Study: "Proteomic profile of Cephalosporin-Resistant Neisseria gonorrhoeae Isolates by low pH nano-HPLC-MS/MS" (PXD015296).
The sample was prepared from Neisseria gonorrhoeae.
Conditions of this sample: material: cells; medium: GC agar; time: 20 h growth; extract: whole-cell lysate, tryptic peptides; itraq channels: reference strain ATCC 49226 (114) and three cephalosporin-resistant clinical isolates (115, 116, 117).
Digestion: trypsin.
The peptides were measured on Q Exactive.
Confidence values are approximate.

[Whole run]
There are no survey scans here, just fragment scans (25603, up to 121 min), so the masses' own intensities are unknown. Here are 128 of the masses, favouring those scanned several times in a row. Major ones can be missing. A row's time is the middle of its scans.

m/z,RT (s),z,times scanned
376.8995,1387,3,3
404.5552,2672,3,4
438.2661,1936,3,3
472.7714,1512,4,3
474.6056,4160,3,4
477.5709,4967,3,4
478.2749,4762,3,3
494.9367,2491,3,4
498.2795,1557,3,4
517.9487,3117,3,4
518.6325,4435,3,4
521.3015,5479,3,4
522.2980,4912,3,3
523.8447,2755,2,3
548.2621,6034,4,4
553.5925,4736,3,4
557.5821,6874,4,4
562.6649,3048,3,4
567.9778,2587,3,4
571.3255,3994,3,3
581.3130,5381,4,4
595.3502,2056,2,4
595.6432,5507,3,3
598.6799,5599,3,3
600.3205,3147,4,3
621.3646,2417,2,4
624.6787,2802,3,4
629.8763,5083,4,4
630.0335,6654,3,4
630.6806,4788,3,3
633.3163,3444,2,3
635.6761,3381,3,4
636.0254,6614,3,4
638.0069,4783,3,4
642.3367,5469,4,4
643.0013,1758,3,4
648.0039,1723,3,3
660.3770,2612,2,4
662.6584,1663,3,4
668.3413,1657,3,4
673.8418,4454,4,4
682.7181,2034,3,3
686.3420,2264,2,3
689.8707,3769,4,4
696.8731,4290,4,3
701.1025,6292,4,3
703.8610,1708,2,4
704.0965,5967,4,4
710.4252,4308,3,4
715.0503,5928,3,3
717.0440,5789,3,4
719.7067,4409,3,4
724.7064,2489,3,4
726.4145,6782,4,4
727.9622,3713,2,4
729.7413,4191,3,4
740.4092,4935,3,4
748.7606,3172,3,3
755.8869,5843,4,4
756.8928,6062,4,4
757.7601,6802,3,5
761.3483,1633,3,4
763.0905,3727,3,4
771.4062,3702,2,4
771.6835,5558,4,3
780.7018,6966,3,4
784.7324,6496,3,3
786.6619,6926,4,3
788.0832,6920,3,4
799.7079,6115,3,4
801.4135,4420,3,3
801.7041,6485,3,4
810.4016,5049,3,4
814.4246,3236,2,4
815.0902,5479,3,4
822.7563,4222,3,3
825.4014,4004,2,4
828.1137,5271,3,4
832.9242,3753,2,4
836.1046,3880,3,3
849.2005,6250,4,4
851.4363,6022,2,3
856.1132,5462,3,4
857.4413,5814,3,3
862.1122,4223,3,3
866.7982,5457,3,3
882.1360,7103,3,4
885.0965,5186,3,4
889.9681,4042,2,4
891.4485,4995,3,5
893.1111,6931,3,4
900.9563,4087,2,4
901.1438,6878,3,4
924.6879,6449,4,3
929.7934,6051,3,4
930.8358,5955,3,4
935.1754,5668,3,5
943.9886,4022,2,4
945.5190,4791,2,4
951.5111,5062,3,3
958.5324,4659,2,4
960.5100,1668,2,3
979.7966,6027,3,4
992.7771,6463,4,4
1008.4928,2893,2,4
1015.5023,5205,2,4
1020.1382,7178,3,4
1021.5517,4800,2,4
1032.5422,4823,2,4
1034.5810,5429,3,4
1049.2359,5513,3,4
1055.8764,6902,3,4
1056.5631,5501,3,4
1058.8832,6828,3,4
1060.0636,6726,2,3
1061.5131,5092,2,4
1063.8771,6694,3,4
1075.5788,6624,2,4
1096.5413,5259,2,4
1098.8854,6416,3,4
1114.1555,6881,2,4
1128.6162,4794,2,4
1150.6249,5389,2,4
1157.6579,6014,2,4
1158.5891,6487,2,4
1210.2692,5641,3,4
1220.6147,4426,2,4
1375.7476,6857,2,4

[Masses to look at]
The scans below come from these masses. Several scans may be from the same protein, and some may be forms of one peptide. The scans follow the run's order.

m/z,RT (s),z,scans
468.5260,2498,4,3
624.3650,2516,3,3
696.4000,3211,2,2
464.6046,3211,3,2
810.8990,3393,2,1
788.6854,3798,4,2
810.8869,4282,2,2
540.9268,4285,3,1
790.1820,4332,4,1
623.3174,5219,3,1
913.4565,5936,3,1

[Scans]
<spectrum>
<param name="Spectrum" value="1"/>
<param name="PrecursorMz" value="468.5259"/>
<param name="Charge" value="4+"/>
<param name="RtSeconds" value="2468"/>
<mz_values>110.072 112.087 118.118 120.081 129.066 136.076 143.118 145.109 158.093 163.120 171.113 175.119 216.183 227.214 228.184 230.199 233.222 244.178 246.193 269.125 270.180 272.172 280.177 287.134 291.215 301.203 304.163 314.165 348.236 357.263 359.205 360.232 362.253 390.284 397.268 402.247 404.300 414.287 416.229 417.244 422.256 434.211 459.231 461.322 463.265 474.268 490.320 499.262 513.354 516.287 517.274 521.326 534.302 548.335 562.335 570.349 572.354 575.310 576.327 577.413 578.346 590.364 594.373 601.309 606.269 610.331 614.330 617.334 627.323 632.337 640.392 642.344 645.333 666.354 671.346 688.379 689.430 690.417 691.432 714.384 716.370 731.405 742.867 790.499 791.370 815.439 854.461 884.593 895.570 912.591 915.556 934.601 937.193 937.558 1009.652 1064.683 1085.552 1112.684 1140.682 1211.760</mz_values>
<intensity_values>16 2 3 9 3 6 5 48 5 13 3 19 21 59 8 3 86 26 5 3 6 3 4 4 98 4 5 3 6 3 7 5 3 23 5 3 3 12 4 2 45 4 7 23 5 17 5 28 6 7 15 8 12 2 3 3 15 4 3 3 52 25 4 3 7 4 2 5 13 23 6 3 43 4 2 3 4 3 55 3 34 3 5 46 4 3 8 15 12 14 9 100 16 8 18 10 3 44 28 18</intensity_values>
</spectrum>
Explained peaks:
mz,ion
175.119,y1
304.163,y2
417.244,y3
474.268,y4
575.310,y5
632.337,y6
731.405,y7
414.287,b2
640.392,b4
912.591,b5
1009.652,b6
1140.682,b7
158.093,y1-NH3
287.134,y2-NH3
614.330,y6-H2O
714.384,y7-NH3
397.268,b2-NH3
895.570,b5-NH3
562.335,b7-NH3^2+
690.417,b10-H2O^2+
230.199,a1
884.593,a5
1112.684,a7
112.087,R-NH3 immonium
145.109,intact tag
Best hit: [iTRAQ4plex]-LRPEK[iTRAQ4plex]PMVGTGIER (0.90)
From: DNA-directed RNA polymerase subunit beta (rpoB, Q5F5R5)

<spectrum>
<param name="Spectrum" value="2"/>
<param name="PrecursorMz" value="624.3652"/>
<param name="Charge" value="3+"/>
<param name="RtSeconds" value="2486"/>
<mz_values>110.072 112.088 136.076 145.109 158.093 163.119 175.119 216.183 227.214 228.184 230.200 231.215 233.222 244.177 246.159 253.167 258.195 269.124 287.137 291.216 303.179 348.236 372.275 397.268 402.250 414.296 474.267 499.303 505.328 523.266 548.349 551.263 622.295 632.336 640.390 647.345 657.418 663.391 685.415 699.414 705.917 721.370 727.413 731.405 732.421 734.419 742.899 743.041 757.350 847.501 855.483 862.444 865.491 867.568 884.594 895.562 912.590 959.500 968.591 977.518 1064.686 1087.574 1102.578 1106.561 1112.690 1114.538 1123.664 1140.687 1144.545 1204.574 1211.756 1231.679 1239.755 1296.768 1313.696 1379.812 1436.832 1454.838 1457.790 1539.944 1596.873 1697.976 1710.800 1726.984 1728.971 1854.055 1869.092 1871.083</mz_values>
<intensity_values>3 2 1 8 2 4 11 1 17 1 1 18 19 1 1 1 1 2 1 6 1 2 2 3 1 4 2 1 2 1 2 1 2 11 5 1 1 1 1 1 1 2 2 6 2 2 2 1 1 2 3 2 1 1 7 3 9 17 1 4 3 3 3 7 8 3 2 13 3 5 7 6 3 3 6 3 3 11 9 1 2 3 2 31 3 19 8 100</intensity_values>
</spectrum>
Same neutral mass as scan 1, in a different charge state and at about the same time. Recurring here: that scan's b2, b4, b5, b7, y1, y4, y6 and y7.
Explained peaks:
mz,ion
175.119,y1
474.267,y4
632.336,y6
731.405,y7
862.444,y8
959.500,y9
1457.790,y12
258.195,b1
414.296,b2
640.390,b4
912.590,b5
505.328,b6^2+
1140.687,b7
1239.755,b8
1296.768,b9
699.414,b10^2+
1454.838,b11
158.093,y1-NH3
287.137,y2-NH3
1596.873,y13-NH3
397.268,b2-NH3
895.562,b5-NH3
1123.664,b7-NH3
1379.812,b10-H2O
1436.832,b11-H2O
230.200,a1
884.594,a5
1112.690,a7
1211.756,a8
1871.083,prec
499.303,int. PEK[iTRAQ4plex]
112.088,R-NH3 immonium
145.109,intact tag
Best hit: [iTRAQ4plex]-LRPEK[iTRAQ4plex]PMVGTGIER (0.99)
From: DNA-directed RNA polymerase subunit beta (rpoB, Q5F5R5)

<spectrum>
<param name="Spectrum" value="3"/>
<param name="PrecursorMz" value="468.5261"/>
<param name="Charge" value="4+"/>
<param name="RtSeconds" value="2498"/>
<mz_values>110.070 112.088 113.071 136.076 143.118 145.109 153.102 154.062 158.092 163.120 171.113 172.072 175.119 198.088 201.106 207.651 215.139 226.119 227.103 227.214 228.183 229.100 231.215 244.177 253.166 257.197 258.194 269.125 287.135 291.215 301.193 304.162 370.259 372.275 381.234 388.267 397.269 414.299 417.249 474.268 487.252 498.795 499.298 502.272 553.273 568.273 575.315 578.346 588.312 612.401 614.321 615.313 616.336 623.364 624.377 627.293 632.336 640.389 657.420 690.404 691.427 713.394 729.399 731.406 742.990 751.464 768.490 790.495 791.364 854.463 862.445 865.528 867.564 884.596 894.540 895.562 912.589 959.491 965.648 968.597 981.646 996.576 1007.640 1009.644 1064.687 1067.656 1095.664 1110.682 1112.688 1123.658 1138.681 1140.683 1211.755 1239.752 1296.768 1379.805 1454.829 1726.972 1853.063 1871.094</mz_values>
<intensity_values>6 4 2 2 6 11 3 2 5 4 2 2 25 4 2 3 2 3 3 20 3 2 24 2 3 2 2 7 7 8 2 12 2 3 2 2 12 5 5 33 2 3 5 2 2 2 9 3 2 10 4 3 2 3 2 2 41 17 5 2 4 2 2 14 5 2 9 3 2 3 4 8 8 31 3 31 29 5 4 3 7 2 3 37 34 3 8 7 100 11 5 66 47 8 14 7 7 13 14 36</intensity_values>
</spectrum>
The same precursor as scan 1. Recurring here: that scan's b7, y1, y2, y3, y4, y5, y6 and y7.
Explained peaks:
mz,ion
175.119,y1
304.162,y2
417.249,y3
474.268,y4
575.315,y5
632.336,y6
731.406,y7
862.445,y8
959.491,y9
729.399,y12^2+
258.194,b1
414.299,b2
207.651,b2^2+
640.389,b4
912.589,b5
1009.644,b6
1140.683,b7
1239.752,b8
1296.768,b9
1454.829,b11
158.092,y1-NH3
287.135,y2-NH3
614.321,y6-H2O
615.313,y6-NH3
713.394,y7-H2O
397.269,b2-NH3
623.364,b4-NH3
895.562,b5-NH3
1123.658,b7-NH3
1379.805,b10-H2O
690.404,b10-H2O^2+
884.596,a5
981.646,a6
1112.688,a7
1211.755,a8
143.118,int. GI-CO
171.113,int. GI
201.106,int. PM-CO
227.103,int. PE
229.100,int. PM
370.259,int. K[iTRAQ4plex]P
499.298,int. PEK[iTRAQ4plex]
112.088,R-NH3 immonium
145.109,intact tag
Best hit: [iTRAQ4plex]-LRPEK[iTRAQ4plex]PMVGTGIER (0.99)
From: DNA-directed RNA polymerase subunit beta (rpoB, Q5F5R5)

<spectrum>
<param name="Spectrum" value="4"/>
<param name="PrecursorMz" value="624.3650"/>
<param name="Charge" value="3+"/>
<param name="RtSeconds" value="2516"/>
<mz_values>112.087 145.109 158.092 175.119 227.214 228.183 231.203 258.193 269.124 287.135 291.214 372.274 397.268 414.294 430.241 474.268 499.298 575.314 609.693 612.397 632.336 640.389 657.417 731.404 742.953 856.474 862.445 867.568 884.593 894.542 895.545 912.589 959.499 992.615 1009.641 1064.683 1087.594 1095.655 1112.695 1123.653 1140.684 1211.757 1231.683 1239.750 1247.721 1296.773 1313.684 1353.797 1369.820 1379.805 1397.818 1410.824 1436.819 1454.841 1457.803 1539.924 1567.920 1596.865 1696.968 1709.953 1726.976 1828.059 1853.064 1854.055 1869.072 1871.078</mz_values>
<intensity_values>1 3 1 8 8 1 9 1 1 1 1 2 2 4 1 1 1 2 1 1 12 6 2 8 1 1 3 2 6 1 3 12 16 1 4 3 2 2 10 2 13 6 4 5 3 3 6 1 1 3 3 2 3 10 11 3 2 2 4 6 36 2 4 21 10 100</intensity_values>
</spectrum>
Same precursor as scan 2. Recurring here: scan 2's b11, y1, y4, y6, y7, y8, y9 and y12.
Explained peaks:
mz,ion
175.119,y1
474.268,y4
575.314,y5
632.336,y6
731.404,y7
862.445,y8
959.499,y9
1457.803,y12
258.193,b1
414.294,b2
640.389,b4
912.589,b5
1009.641,b6
1140.684,b7
1239.750,b8
1296.773,b9
1397.818,b10
1454.841,b11
1567.920,b12
1696.968,b13
158.092,y1-NH3
287.135,y2-NH3
1596.865,y13-NH3
397.268,b2-NH3
992.615,b6-NH3
1123.653,b7-NH3
1379.805,b10-H2O
1436.819,b11-H2O
612.397,a4
884.593,a5
1211.757,a8
1369.820,a10
1539.924,a12
1871.078,prec
499.298,int. PEK[iTRAQ4plex]
112.087,R-NH3 immonium
145.109,intact tag
Best hit: [iTRAQ4plex]-LRPEK[iTRAQ4plex]PMVGTGIER (0.99)
From: DNA-directed RNA polymerase subunit beta (rpoB, Q5F5R5)

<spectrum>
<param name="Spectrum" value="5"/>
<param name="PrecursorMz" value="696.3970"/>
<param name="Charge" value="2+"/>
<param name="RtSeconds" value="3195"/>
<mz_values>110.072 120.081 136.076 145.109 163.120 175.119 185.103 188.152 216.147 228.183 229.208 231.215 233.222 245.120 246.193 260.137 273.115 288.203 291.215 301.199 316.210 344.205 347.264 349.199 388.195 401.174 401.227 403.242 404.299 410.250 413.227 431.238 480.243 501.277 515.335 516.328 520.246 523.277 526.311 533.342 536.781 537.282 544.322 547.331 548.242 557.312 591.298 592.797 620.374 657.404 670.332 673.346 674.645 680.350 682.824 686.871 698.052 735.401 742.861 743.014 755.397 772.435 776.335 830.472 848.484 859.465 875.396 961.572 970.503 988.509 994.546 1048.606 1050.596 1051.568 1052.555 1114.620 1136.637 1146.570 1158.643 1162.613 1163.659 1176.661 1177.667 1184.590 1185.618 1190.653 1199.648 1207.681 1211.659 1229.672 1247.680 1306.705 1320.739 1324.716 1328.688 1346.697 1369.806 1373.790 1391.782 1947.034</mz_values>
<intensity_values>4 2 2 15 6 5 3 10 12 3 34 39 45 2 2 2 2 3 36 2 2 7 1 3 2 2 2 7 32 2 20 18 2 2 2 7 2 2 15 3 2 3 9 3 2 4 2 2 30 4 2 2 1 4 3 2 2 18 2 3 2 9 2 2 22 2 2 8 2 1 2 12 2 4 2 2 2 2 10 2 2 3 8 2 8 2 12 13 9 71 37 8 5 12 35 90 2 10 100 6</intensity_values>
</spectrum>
Explained peaks:
mz,ion
291.215,y1
404.299,y2
533.342,y3
620.374,y4
735.401,y5
848.484,y6
961.572,y7
1048.606,y8
1176.661,y9
216.147,b1
344.205,b2
431.238,b3
544.322,b4
657.404,b5
772.435,b6
859.465,b7
988.509,b8
515.335,y3-H2O
830.472,y6-H2O
1158.643,y9-H2O
413.227,b3-H2O
526.311,b4-H2O
970.503,b8-H2O
188.152,a1
316.210,a2
403.242,a3
516.328,a4
145.109,intact tag
Best hit: [iTRAQ4plex]-AQSIIDSELK[iTRAQ4plex] (0.90)
From: DNA-directed RNA polymerase subunit beta (rpoB, Q5F5R5)

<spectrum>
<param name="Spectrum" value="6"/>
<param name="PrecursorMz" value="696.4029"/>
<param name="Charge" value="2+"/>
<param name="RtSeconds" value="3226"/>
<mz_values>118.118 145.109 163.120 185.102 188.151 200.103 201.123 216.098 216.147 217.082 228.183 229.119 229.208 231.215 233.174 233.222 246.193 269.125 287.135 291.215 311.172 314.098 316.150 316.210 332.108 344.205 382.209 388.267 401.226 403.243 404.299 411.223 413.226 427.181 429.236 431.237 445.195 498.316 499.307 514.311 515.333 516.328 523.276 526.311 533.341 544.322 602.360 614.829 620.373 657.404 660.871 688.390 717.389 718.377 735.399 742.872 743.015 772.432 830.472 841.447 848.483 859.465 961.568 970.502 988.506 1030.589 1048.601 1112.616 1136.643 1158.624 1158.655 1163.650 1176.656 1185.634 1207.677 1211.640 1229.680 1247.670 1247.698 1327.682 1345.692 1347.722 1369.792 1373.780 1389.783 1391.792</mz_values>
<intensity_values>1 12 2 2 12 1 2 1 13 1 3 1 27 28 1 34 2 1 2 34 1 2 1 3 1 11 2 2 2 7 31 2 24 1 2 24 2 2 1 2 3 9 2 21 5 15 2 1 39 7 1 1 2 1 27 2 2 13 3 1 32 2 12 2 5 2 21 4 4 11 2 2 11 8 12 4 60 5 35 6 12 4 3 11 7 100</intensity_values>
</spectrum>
Same precursor as scan 5. Recurring here: scan 5's y2, y3, y4, y5, y6, y7, y8 and y9.
Explained peaks:
mz,ion
291.215,y1
404.299,y2
533.341,y3
620.373,y4
735.399,y5
848.483,y6
961.568,y7
1048.601,y8
1176.656,y9
216.147,b1
344.205,b2
431.237,b3
544.322,b4
657.404,b5
772.432,b6
859.465,b7
988.506,b8
515.333,y3-H2O
602.360,y4-H2O
717.389,y5-H2O
718.377,y5-NH3
830.472,y6-H2O
1030.589,y8-H2O
1158.655,y9-H2O
413.226,b3-H2O
526.311,b4-H2O
841.447,b7-H2O
970.502,b8-H2O
188.151,a1
316.210,a2
403.243,a3
516.328,a4
1391.792,prec
201.123,int. SI
216.098,int. QS
217.082,int. SE
229.119,int. ID
314.098,int. DSE-H2O
316.150,int. IDS
332.108,int. DSE
429.236,int. SIID
445.195,int. IDSE
145.109,intact tag
Best hit: [iTRAQ4plex]-AQSIIDSELK[iTRAQ4plex] (0.99)
From: DNA-directed RNA polymerase subunit beta (rpoB, Q5F5R5)

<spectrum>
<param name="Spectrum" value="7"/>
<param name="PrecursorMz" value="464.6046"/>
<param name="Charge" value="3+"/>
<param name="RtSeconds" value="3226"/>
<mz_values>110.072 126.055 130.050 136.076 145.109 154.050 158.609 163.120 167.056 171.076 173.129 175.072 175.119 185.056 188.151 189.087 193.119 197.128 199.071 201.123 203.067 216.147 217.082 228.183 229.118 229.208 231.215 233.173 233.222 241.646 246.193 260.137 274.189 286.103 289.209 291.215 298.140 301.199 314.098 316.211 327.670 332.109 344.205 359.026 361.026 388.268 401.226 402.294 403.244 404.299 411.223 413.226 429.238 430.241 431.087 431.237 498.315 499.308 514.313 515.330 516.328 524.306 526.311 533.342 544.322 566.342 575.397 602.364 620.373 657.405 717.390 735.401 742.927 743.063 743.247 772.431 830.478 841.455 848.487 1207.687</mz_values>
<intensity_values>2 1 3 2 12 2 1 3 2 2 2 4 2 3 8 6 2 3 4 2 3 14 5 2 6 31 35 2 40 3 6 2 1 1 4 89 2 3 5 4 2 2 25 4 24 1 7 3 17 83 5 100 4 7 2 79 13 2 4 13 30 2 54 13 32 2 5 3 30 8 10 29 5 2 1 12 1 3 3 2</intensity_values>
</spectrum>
Same neutral mass as scan 6, in a different charge state and at about the same time. Recurring here: that scan's b5, b6, y1, y2, y3, y4, y5 and y6.
Explained peaks:
mz,ion
291.215,y1
404.299,y2
533.342,y3
620.373,y4
735.401,y5
848.487,y6
216.147,b1
344.205,b2
431.237,b3
544.322,b4
657.405,b5
772.431,b6
274.189,y1-NH3
515.330,y3-H2O
602.364,y4-H2O
717.390,y5-H2O
830.478,y6-H2O
413.226,b3-H2O
526.311,b4-H2O
841.455,b7-H2O
188.151,a1
316.211,a2
403.244,a3
516.328,a4
173.129,int. SI-CO
175.072,int. DS-CO
185.056,int. DS-H2O
189.087,int. SE-CO
199.071,int. SE-H2O
201.123,int. SI
203.067,int. DS
217.082,int. SE
229.118,int. ID
314.098,int. DSE-H2O
332.109,int. DSE
145.109,intact tag
Best hit: [iTRAQ4plex]-AQSIIDSELK[iTRAQ4plex] (0.99)
From: DNA-directed RNA polymerase subunit beta (rpoB, Q5F5R5)

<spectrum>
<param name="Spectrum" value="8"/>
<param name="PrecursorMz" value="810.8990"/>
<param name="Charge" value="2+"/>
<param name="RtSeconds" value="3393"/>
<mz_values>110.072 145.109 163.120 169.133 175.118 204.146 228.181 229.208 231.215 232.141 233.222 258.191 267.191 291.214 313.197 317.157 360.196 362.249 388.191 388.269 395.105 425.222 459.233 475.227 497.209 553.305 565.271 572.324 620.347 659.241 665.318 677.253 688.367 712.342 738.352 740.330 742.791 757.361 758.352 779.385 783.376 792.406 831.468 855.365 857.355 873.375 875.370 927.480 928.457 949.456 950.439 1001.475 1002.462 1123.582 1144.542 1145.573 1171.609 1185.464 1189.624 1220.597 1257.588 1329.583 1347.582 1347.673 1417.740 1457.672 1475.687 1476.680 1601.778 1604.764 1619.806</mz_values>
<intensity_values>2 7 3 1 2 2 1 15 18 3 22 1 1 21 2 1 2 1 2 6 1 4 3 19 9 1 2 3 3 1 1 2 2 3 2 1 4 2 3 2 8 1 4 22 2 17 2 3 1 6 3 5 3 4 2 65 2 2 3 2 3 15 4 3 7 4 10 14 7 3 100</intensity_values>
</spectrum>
Explained peaks: no assignments
Best hit: no confident match

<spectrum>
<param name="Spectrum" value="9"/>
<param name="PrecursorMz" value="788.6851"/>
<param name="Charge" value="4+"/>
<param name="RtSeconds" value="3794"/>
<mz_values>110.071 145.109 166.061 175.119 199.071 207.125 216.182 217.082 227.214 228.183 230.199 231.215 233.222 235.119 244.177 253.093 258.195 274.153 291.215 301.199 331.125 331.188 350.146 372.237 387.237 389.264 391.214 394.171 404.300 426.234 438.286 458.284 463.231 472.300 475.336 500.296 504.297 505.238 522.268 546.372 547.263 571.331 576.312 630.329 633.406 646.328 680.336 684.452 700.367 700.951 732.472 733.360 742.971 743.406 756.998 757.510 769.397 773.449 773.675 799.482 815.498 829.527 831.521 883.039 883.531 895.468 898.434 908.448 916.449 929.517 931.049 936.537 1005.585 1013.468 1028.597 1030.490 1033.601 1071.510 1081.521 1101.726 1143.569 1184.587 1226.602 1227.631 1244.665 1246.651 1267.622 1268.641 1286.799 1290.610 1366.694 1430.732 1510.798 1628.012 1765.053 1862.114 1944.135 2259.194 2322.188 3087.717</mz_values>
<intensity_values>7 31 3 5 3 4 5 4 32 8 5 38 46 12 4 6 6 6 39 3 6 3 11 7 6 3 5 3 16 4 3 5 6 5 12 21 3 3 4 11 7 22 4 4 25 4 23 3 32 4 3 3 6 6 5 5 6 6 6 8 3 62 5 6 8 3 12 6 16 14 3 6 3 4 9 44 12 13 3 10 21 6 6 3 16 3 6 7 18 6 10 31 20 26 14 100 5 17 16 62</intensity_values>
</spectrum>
Explained peaks:
mz,ion
291.215,y1
404.300,y2
475.336,y3
546.372,y4
633.406,y5
732.472,y6
829.527,y7
1101.726,y8
1286.799,y10
756.998,y12^2+
1628.012,y13
1765.053,y14
883.039,y14^2+
1862.114,y15
258.195,b1
372.237,b2
500.296,b3
571.331,b4
700.367,b5
916.449,b7
1030.490,b8
1143.569,b9
1290.610,b10
769.397,b6-H2O
898.434,b7-H2O
1013.468,b8-NH3
2259.194,b18-CH4SO
230.199,a1
472.300,a3
199.071,int. ES-H2O
207.125,int. PH-CO
217.082,int. ES
235.119,int. PH
253.093,int. HD
331.125,int. SEN
350.146,int. PHD
426.234,int. PVSAA
458.284,int. NAK[iTRAQ4plex]
463.231,int. PHDL
576.312,int. PHDLI
110.071,H immonium
145.109,intact tag
Best hit: [iTRAQ4plex]-LNQAESENLM[Oxidation]PHDLINAK[iTRAQ4plex]PVSAAIK[iTRAQ4plex] (0.99)
From: DNA-directed RNA polymerase subunit beta (rpoB, Q5F5R5)
Probably co-isolated: [iTRAQ4plex]-WSEVSVLGAQQAR (2+, m/z 787.92): y1 175.119, b3 547.263, y6 630.329, b4 646.328, b5 733.360, y9 929.517, y12 1244.665

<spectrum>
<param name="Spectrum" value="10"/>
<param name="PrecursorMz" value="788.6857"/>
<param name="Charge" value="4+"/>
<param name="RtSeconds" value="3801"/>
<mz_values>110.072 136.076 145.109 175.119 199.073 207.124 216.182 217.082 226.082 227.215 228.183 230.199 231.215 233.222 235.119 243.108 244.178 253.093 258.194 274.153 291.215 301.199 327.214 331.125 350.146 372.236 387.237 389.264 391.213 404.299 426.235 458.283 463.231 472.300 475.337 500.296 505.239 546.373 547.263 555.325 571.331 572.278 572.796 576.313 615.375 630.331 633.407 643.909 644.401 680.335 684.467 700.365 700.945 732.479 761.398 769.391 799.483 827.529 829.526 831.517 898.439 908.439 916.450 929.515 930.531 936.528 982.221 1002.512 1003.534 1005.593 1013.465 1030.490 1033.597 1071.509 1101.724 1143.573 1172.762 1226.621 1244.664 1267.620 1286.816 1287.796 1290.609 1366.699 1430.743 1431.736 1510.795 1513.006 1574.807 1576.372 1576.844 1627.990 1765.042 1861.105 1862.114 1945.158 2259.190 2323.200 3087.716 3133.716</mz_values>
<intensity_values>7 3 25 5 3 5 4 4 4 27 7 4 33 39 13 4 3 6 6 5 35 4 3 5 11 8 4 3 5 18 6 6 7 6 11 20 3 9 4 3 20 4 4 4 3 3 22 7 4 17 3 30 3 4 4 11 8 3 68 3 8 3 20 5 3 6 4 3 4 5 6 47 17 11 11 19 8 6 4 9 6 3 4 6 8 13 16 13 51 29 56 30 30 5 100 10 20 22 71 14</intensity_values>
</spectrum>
The same precursor as scan 9 and at about the same time. Shared peaks include scan 9's y5, y6, y7, y8, y10, y13, y14 and y15.
Explained peaks:
mz,ion
291.215,y1
404.299,y2
475.337,y3
546.373,y4
633.407,y5
732.479,y6
829.526,y7
1101.724,y8
1172.762,y9
1286.816,y10
643.909,y10^2+
1627.990,y13
1765.042,y14
1862.114,y15
258.194,b1
372.236,b2
500.296,b3
571.331,b4
916.450,b7
1030.490,b8
1143.573,b9
1290.609,b10
2323.200,b18
1945.158,y16-CH4SO
769.391,b6-H2O
898.439,b7-H2O
1013.465,b8-NH3
1226.621,b10-CH4SO
2259.190,b18-CH4SO
230.199,a1
472.300,a3
1576.372,prec^2+
199.073,int. ES-H2O
207.124,int. PH-CO
217.082,int. ES
235.119,int. PH
243.108,int. NQ
253.093,int. HD
331.125,int. SEN
350.146,int. PHD
426.235,int. PVSAA
458.283,int. NAK[iTRAQ4plex]
463.231,int. PHDL
576.313,int. PHDLI
110.072,H immonium
145.109,intact tag
Best hit: [iTRAQ4plex]-LNQAESENLM[Oxidation]PHDLINAK[iTRAQ4plex]PVSAAIK[iTRAQ4plex] (0.99)
From: DNA-directed RNA polymerase subunit beta (rpoB, Q5F5R5)
Probably co-isolated: [iTRAQ4plex]-WSEVSVLGAQQAR (2+, m/z 787.92): y1 175.119, b3 547.263, y6 630.331, y9 929.515, y12 1244.664

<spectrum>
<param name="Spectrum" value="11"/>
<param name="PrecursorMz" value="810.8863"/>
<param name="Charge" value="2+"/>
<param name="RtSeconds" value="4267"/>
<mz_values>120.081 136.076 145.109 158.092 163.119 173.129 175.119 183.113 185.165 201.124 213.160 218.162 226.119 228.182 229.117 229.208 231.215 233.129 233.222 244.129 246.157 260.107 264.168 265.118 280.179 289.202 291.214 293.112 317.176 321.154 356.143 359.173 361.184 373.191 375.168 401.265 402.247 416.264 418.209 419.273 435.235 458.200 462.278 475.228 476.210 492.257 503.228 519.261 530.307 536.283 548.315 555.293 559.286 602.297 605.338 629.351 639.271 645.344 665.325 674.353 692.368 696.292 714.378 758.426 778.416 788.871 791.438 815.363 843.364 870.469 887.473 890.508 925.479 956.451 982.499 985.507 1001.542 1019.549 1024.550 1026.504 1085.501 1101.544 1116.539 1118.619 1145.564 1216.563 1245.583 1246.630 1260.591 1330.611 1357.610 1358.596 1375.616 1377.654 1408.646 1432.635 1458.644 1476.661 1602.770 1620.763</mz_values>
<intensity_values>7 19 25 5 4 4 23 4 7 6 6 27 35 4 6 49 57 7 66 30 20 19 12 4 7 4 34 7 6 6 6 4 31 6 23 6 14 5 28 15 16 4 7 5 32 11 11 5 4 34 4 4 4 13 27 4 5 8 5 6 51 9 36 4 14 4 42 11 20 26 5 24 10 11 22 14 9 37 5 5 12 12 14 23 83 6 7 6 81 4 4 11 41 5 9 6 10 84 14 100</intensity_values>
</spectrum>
Explained peaks:
mz,ion
175.119,y1
435.235,y3
536.283,y4
665.325,y5
778.416,y6
925.479,y7
982.499,y8
1145.564,y9
1260.591,y10
1375.616,y11
246.157,b1
361.184,b2
476.210,b3
639.271,b4
696.292,b5
843.364,b6
956.451,b7
1085.501,b8
158.092,y1-NH3
321.154,y2-NH3
418.209,y3-NH3
519.261,y4-NH3
1357.610,y11-H2O
1358.596,y11-NH3
458.200,b3-H2O
218.162,a1
1620.763,prec
120.081,F immonium
136.076,Y immonium
145.109,intact tag
Best hit: [iTRAQ4plex]-TN[Deamidated]DYGFLETPYR (0.99)
From: DNA-directed RNA polymerase subunit beta (rpoB, Q5F5R5)

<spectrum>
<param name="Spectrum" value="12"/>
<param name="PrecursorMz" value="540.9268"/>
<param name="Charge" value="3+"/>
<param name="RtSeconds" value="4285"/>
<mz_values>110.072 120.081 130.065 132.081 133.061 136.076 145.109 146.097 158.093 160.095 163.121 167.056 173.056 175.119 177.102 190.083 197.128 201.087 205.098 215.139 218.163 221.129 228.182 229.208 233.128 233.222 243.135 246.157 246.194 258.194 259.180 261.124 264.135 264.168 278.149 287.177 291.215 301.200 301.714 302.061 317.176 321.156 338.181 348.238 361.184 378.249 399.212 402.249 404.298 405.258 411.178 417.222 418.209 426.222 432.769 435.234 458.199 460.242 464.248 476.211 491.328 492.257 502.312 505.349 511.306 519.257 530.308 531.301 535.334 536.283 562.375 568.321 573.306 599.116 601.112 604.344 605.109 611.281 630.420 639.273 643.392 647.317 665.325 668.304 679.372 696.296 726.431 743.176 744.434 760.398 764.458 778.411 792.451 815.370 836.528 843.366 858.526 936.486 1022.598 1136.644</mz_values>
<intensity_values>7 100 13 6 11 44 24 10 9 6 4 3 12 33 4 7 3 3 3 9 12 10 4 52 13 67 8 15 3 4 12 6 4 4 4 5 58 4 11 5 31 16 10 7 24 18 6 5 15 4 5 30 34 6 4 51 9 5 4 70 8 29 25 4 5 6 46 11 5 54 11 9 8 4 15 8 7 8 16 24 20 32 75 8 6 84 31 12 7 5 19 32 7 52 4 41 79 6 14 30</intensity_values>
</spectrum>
The same neutral mass as scan 11, in a different charge state and at about the same time. Recurring here: scan 11's b4, b5, b6, y1, y3, y4, y5 and y6.
Explained peaks:
mz,ion
175.119,y1
338.181,y2
435.234,y3
536.283,y4
665.325,y5
778.411,y6
246.157,b1
361.184,b2
476.211,b3
639.273,b4
696.296,b5
843.366,b6
158.093,y1-NH3
321.156,y2-NH3
417.222,y3-H2O
418.209,y3-NH3
519.257,y4-NH3
647.317,y5-H2O
760.398,y6-H2O
458.199,b3-H2O
218.163,a1
611.281,a4
668.304,a5
815.370,a6
177.102,int. GF-CO
205.098,int. GF
215.139,int. LE-CO
233.128,int. PY-CO
243.135,int. LE
261.124,int. PY
120.081,F immonium
136.076,Y immonium
145.109,intact tag
Best hit: [iTRAQ4plex]-TN[Deamidated]DYGFLETPYR (0.99)
From: DNA-directed RNA polymerase subunit beta (rpoB, Q5F5R5)

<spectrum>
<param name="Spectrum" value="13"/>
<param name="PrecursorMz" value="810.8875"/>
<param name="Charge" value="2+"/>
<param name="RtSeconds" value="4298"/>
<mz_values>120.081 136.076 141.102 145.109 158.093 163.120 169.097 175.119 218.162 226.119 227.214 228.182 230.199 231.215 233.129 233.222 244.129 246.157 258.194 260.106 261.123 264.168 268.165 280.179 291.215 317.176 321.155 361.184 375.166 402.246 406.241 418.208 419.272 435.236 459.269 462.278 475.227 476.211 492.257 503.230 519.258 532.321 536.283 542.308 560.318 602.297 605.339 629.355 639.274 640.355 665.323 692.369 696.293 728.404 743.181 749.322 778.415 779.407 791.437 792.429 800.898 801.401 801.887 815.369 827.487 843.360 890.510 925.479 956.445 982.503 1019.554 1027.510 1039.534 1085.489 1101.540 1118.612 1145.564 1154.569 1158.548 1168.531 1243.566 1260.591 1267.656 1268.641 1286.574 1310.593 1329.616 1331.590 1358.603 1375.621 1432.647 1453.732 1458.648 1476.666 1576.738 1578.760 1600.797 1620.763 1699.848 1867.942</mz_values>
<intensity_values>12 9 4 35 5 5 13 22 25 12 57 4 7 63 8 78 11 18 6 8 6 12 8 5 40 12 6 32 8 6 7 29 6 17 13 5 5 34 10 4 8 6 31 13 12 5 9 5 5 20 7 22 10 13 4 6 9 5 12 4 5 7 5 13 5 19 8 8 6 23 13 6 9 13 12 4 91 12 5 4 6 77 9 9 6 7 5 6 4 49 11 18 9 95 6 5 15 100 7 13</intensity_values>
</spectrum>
Same neutral mass as scan 12, at another charge and at about the same time. Shared peaks include scan 12's b4, b5, b6, y1, y3, y4, y5 and y6.
Explained peaks:
mz,ion
175.119,y1
435.236,y3
536.283,y4
665.323,y5
778.415,y6
925.479,y7
982.503,y8
1145.564,y9
1260.591,y10
1375.621,y11
246.157,b1
361.184,b2
476.211,b3
639.274,b4
696.293,b5
843.360,b6
956.445,b7
1085.489,b8
158.093,y1-NH3
321.155,y2-NH3
418.208,y3-NH3
519.258,y4-NH3
1243.566,y10-NH3
1168.531,b9-H2O
218.162,a1
815.369,a6
801.887,prec-H2O^2+
1620.763,prec
120.081,F immonium
136.076,Y immonium
145.109,intact tag
Best hit: [iTRAQ4plex]-TN[Deamidated]DYGFLETPYR (0.99)
From: DNA-directed RNA polymerase subunit beta (rpoB, Q5F5R5)

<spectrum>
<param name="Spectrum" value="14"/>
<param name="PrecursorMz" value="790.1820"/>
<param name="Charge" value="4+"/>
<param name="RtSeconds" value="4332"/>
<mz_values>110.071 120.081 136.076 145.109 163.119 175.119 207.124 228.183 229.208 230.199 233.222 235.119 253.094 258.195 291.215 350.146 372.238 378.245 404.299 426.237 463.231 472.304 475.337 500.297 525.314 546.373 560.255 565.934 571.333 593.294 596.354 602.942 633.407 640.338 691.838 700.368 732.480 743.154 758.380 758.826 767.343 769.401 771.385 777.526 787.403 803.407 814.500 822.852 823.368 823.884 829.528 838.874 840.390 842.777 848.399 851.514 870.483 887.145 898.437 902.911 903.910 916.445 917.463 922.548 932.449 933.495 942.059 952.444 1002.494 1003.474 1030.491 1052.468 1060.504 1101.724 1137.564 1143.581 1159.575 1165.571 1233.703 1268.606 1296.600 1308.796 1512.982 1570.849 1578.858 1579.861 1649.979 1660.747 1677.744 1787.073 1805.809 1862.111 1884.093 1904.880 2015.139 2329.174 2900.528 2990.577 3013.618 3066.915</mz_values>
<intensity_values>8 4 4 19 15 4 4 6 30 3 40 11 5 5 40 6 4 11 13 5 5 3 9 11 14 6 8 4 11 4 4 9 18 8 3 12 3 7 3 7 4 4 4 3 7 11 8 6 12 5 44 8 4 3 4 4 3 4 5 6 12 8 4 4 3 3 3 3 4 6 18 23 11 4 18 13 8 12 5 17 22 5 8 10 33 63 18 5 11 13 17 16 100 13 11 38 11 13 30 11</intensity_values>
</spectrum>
Relative to scan 10, this peptide measures about 5.99 Da heavier. Recurring here: that scan's y1, y2, y3, y4, y5, y6, y7 and y8. Shifted by that mass: scan 10's b18 to 2329.174.
Explained peaks:
mz,ion
291.215,y1
404.299,y2
475.337,y3
546.373,y4
633.407,y5
732.480,y6
829.528,y7
1101.724,y8
1512.982,y12
1649.979,y13
596.354,y14^3+
1884.093,y15
2015.139,y16
2900.528,y24
258.195,b1
372.238,b2
500.297,b3
571.333,b4
700.368,b5
787.403,b6
916.445,b7
1030.491,b8
1143.581,b9
823.368,b13^2+
2329.174,b18
769.401,b6-H2O
898.437,b7-H2O
230.199,a1
472.304,a3
1002.494,a8
426.237,int. PVSAA
110.071,H immonium
145.109,intact tag
Best hit: [iTRAQ4plex]-LNQAESENLMPHDLINAK[iTRAQ4plex]PVSAAIK[iTRAQ4plex] + a sodium ion in place of a proton (+21.982 Da) (site open) (0.90)
From: DNA-directed RNA polymerase subunit beta (rpoB, Q5F5R5)

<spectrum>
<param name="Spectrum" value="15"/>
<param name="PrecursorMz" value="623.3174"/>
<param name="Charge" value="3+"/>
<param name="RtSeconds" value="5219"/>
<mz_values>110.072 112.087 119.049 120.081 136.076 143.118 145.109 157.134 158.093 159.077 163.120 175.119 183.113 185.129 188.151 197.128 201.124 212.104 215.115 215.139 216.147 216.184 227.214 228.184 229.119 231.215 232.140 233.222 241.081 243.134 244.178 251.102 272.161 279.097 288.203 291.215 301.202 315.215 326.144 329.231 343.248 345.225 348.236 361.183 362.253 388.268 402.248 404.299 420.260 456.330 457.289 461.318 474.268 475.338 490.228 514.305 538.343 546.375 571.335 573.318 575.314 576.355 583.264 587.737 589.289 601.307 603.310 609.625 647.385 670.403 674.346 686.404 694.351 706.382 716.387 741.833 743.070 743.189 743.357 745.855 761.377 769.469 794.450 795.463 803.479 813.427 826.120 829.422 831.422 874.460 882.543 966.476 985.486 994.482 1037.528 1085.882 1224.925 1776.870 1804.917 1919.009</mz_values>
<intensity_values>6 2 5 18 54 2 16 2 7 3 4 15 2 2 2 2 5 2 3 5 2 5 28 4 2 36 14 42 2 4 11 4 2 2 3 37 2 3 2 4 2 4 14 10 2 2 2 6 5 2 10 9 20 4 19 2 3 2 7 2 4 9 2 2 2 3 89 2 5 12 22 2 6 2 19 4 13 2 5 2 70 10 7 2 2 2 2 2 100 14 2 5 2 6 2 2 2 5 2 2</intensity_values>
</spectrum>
Explained peaks:
mz,ion
175.119,y1
232.140,y2
361.183,y3
490.228,y4
674.346,y6
761.377,y7
874.460,y8
1037.528,y9
244.178,b1
345.225,b2
474.268,b3
603.310,b4
716.387,b5
831.422,b6
994.482,b7
158.093,y1-NH3
215.115,y2-NH3
216.184,a1
575.314,a4
157.134,int. AI-CO
159.077,int. SA
183.113,int. LS-H2O
185.129,int. AI
201.124,int. LS
215.139,int. EI-CO
229.119,int. ID
243.134,int. EI
251.102,int. DY-CO
272.161,int. LSA
279.097,int. DY
112.087,R-NH3 immonium
136.076,Y immonium
145.109,intact tag
Best hit: [iTRAQ4plex]-VTEEIDYLSAIEEGR (0.99)
From: DNA-directed RNA polymerase subunit beta (rpoB, Q5F5R5)

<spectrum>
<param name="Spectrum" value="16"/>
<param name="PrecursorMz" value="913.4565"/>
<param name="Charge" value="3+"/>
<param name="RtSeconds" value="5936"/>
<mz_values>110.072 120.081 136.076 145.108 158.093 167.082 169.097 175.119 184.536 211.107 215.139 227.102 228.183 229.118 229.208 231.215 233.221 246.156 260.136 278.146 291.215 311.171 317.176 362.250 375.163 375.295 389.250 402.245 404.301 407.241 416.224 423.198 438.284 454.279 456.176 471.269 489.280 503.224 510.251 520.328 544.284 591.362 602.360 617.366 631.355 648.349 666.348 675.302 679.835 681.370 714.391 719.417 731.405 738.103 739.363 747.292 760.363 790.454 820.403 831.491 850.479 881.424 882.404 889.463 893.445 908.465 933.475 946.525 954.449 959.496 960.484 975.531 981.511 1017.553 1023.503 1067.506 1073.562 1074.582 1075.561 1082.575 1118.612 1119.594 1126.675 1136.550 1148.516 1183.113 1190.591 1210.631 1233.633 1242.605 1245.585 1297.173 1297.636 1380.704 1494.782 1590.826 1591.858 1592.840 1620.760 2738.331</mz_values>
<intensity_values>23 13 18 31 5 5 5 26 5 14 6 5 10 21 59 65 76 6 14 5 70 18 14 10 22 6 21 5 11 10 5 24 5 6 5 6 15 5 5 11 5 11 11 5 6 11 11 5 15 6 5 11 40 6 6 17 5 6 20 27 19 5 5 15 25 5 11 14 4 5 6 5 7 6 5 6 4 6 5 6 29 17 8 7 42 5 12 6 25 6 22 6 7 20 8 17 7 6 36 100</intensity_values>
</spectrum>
Explained peaks:
mz,ion
175.119,y1
648.349,y5
820.403,y7
933.475,y8
407.241,b2
520.328,b3
591.362,b4
719.417,b5
790.454,b6
975.531,b8
158.093,y1-NH3
136.076,Y immonium
145.108,intact tag
Best hit: [iTRAQ4plex]-YVIAQANADLDSDGNLIGDLVTC[Carbamidomethyl]R as its M+1 isotope (0.80); else [iTRAQ4plex]-YVIAQANADLDSDGN[Deamidated]LIGDLVTC[Carbamidomethyl]R (0.05); else something unlisted (0.15)
From: DNA-directed RNA polymerase subunit beta (rpoB, Q5F5R5)
Probably co-isolated: [iTRAQ4plex]-DNQEDK[iTRAQ4plex]EPLFDTADTLIDTLR (3+, m/z 913.13): y3 389.250, y5 617.366, y7 831.491, y8 946.525, y9 1017.553, y11 1233.633, y12 1380.704, y14 1590.826

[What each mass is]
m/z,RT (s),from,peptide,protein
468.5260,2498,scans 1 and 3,[iTRAQ4plex]-LRPEK[iTRAQ4plex]PMVGTGIER,rpoB
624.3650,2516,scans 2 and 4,[iTRAQ4plex]-LRPEK[iTRAQ4plex]PMVGTGIER,rpoB
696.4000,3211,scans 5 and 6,[iTRAQ4plex]-AQSIIDSELK[iTRAQ4plex],rpoB
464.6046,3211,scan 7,[iTRAQ4plex]-AQSIIDSELK[iTRAQ4plex],rpoB
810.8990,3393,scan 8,not assigned,-
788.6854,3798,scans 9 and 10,[iTRAQ4plex]-LNQAESENLM[Oxidation]PHDLINAK[iTRAQ4plex]PVSAAIK[iTRAQ4plex],rpoB
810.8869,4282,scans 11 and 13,[iTRAQ4plex]-TN[Deamidated]DYGFLETPYR,rpoB
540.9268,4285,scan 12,[iTRAQ4plex]-TN[Deamidated]DYGFLETPYR,rpoB
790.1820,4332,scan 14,"[iTRAQ4plex]-LNQAESENLMPHDLINAK[iTRAQ4plex]PVSAAIK[iTRAQ4plex] and a sodium ion in place of a proton (+21.982 Da), position not fixed by the fragments",rpoB
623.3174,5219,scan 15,[iTRAQ4plex]-VTEEIDYLSAIEEGR,rpoB
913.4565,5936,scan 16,[iTRAQ4plex]-YVIAQANADLDSDGNLIGDLVTC[Carbamidomethyl]R as its M+1 isotope (uncertain),rpoB

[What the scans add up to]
- Scans 1, 2, 3, 4, 5, 6, 7, 9, 10, 11, 12, 13, 14, 15 and 16: 6 peptides of DNA-directed RNA polymerase subunit beta (rpoB, Q5F5R5). These scans cover residues 506-530, 608-619, 626-664, 720-733 and 972-981 of its 1392 residues.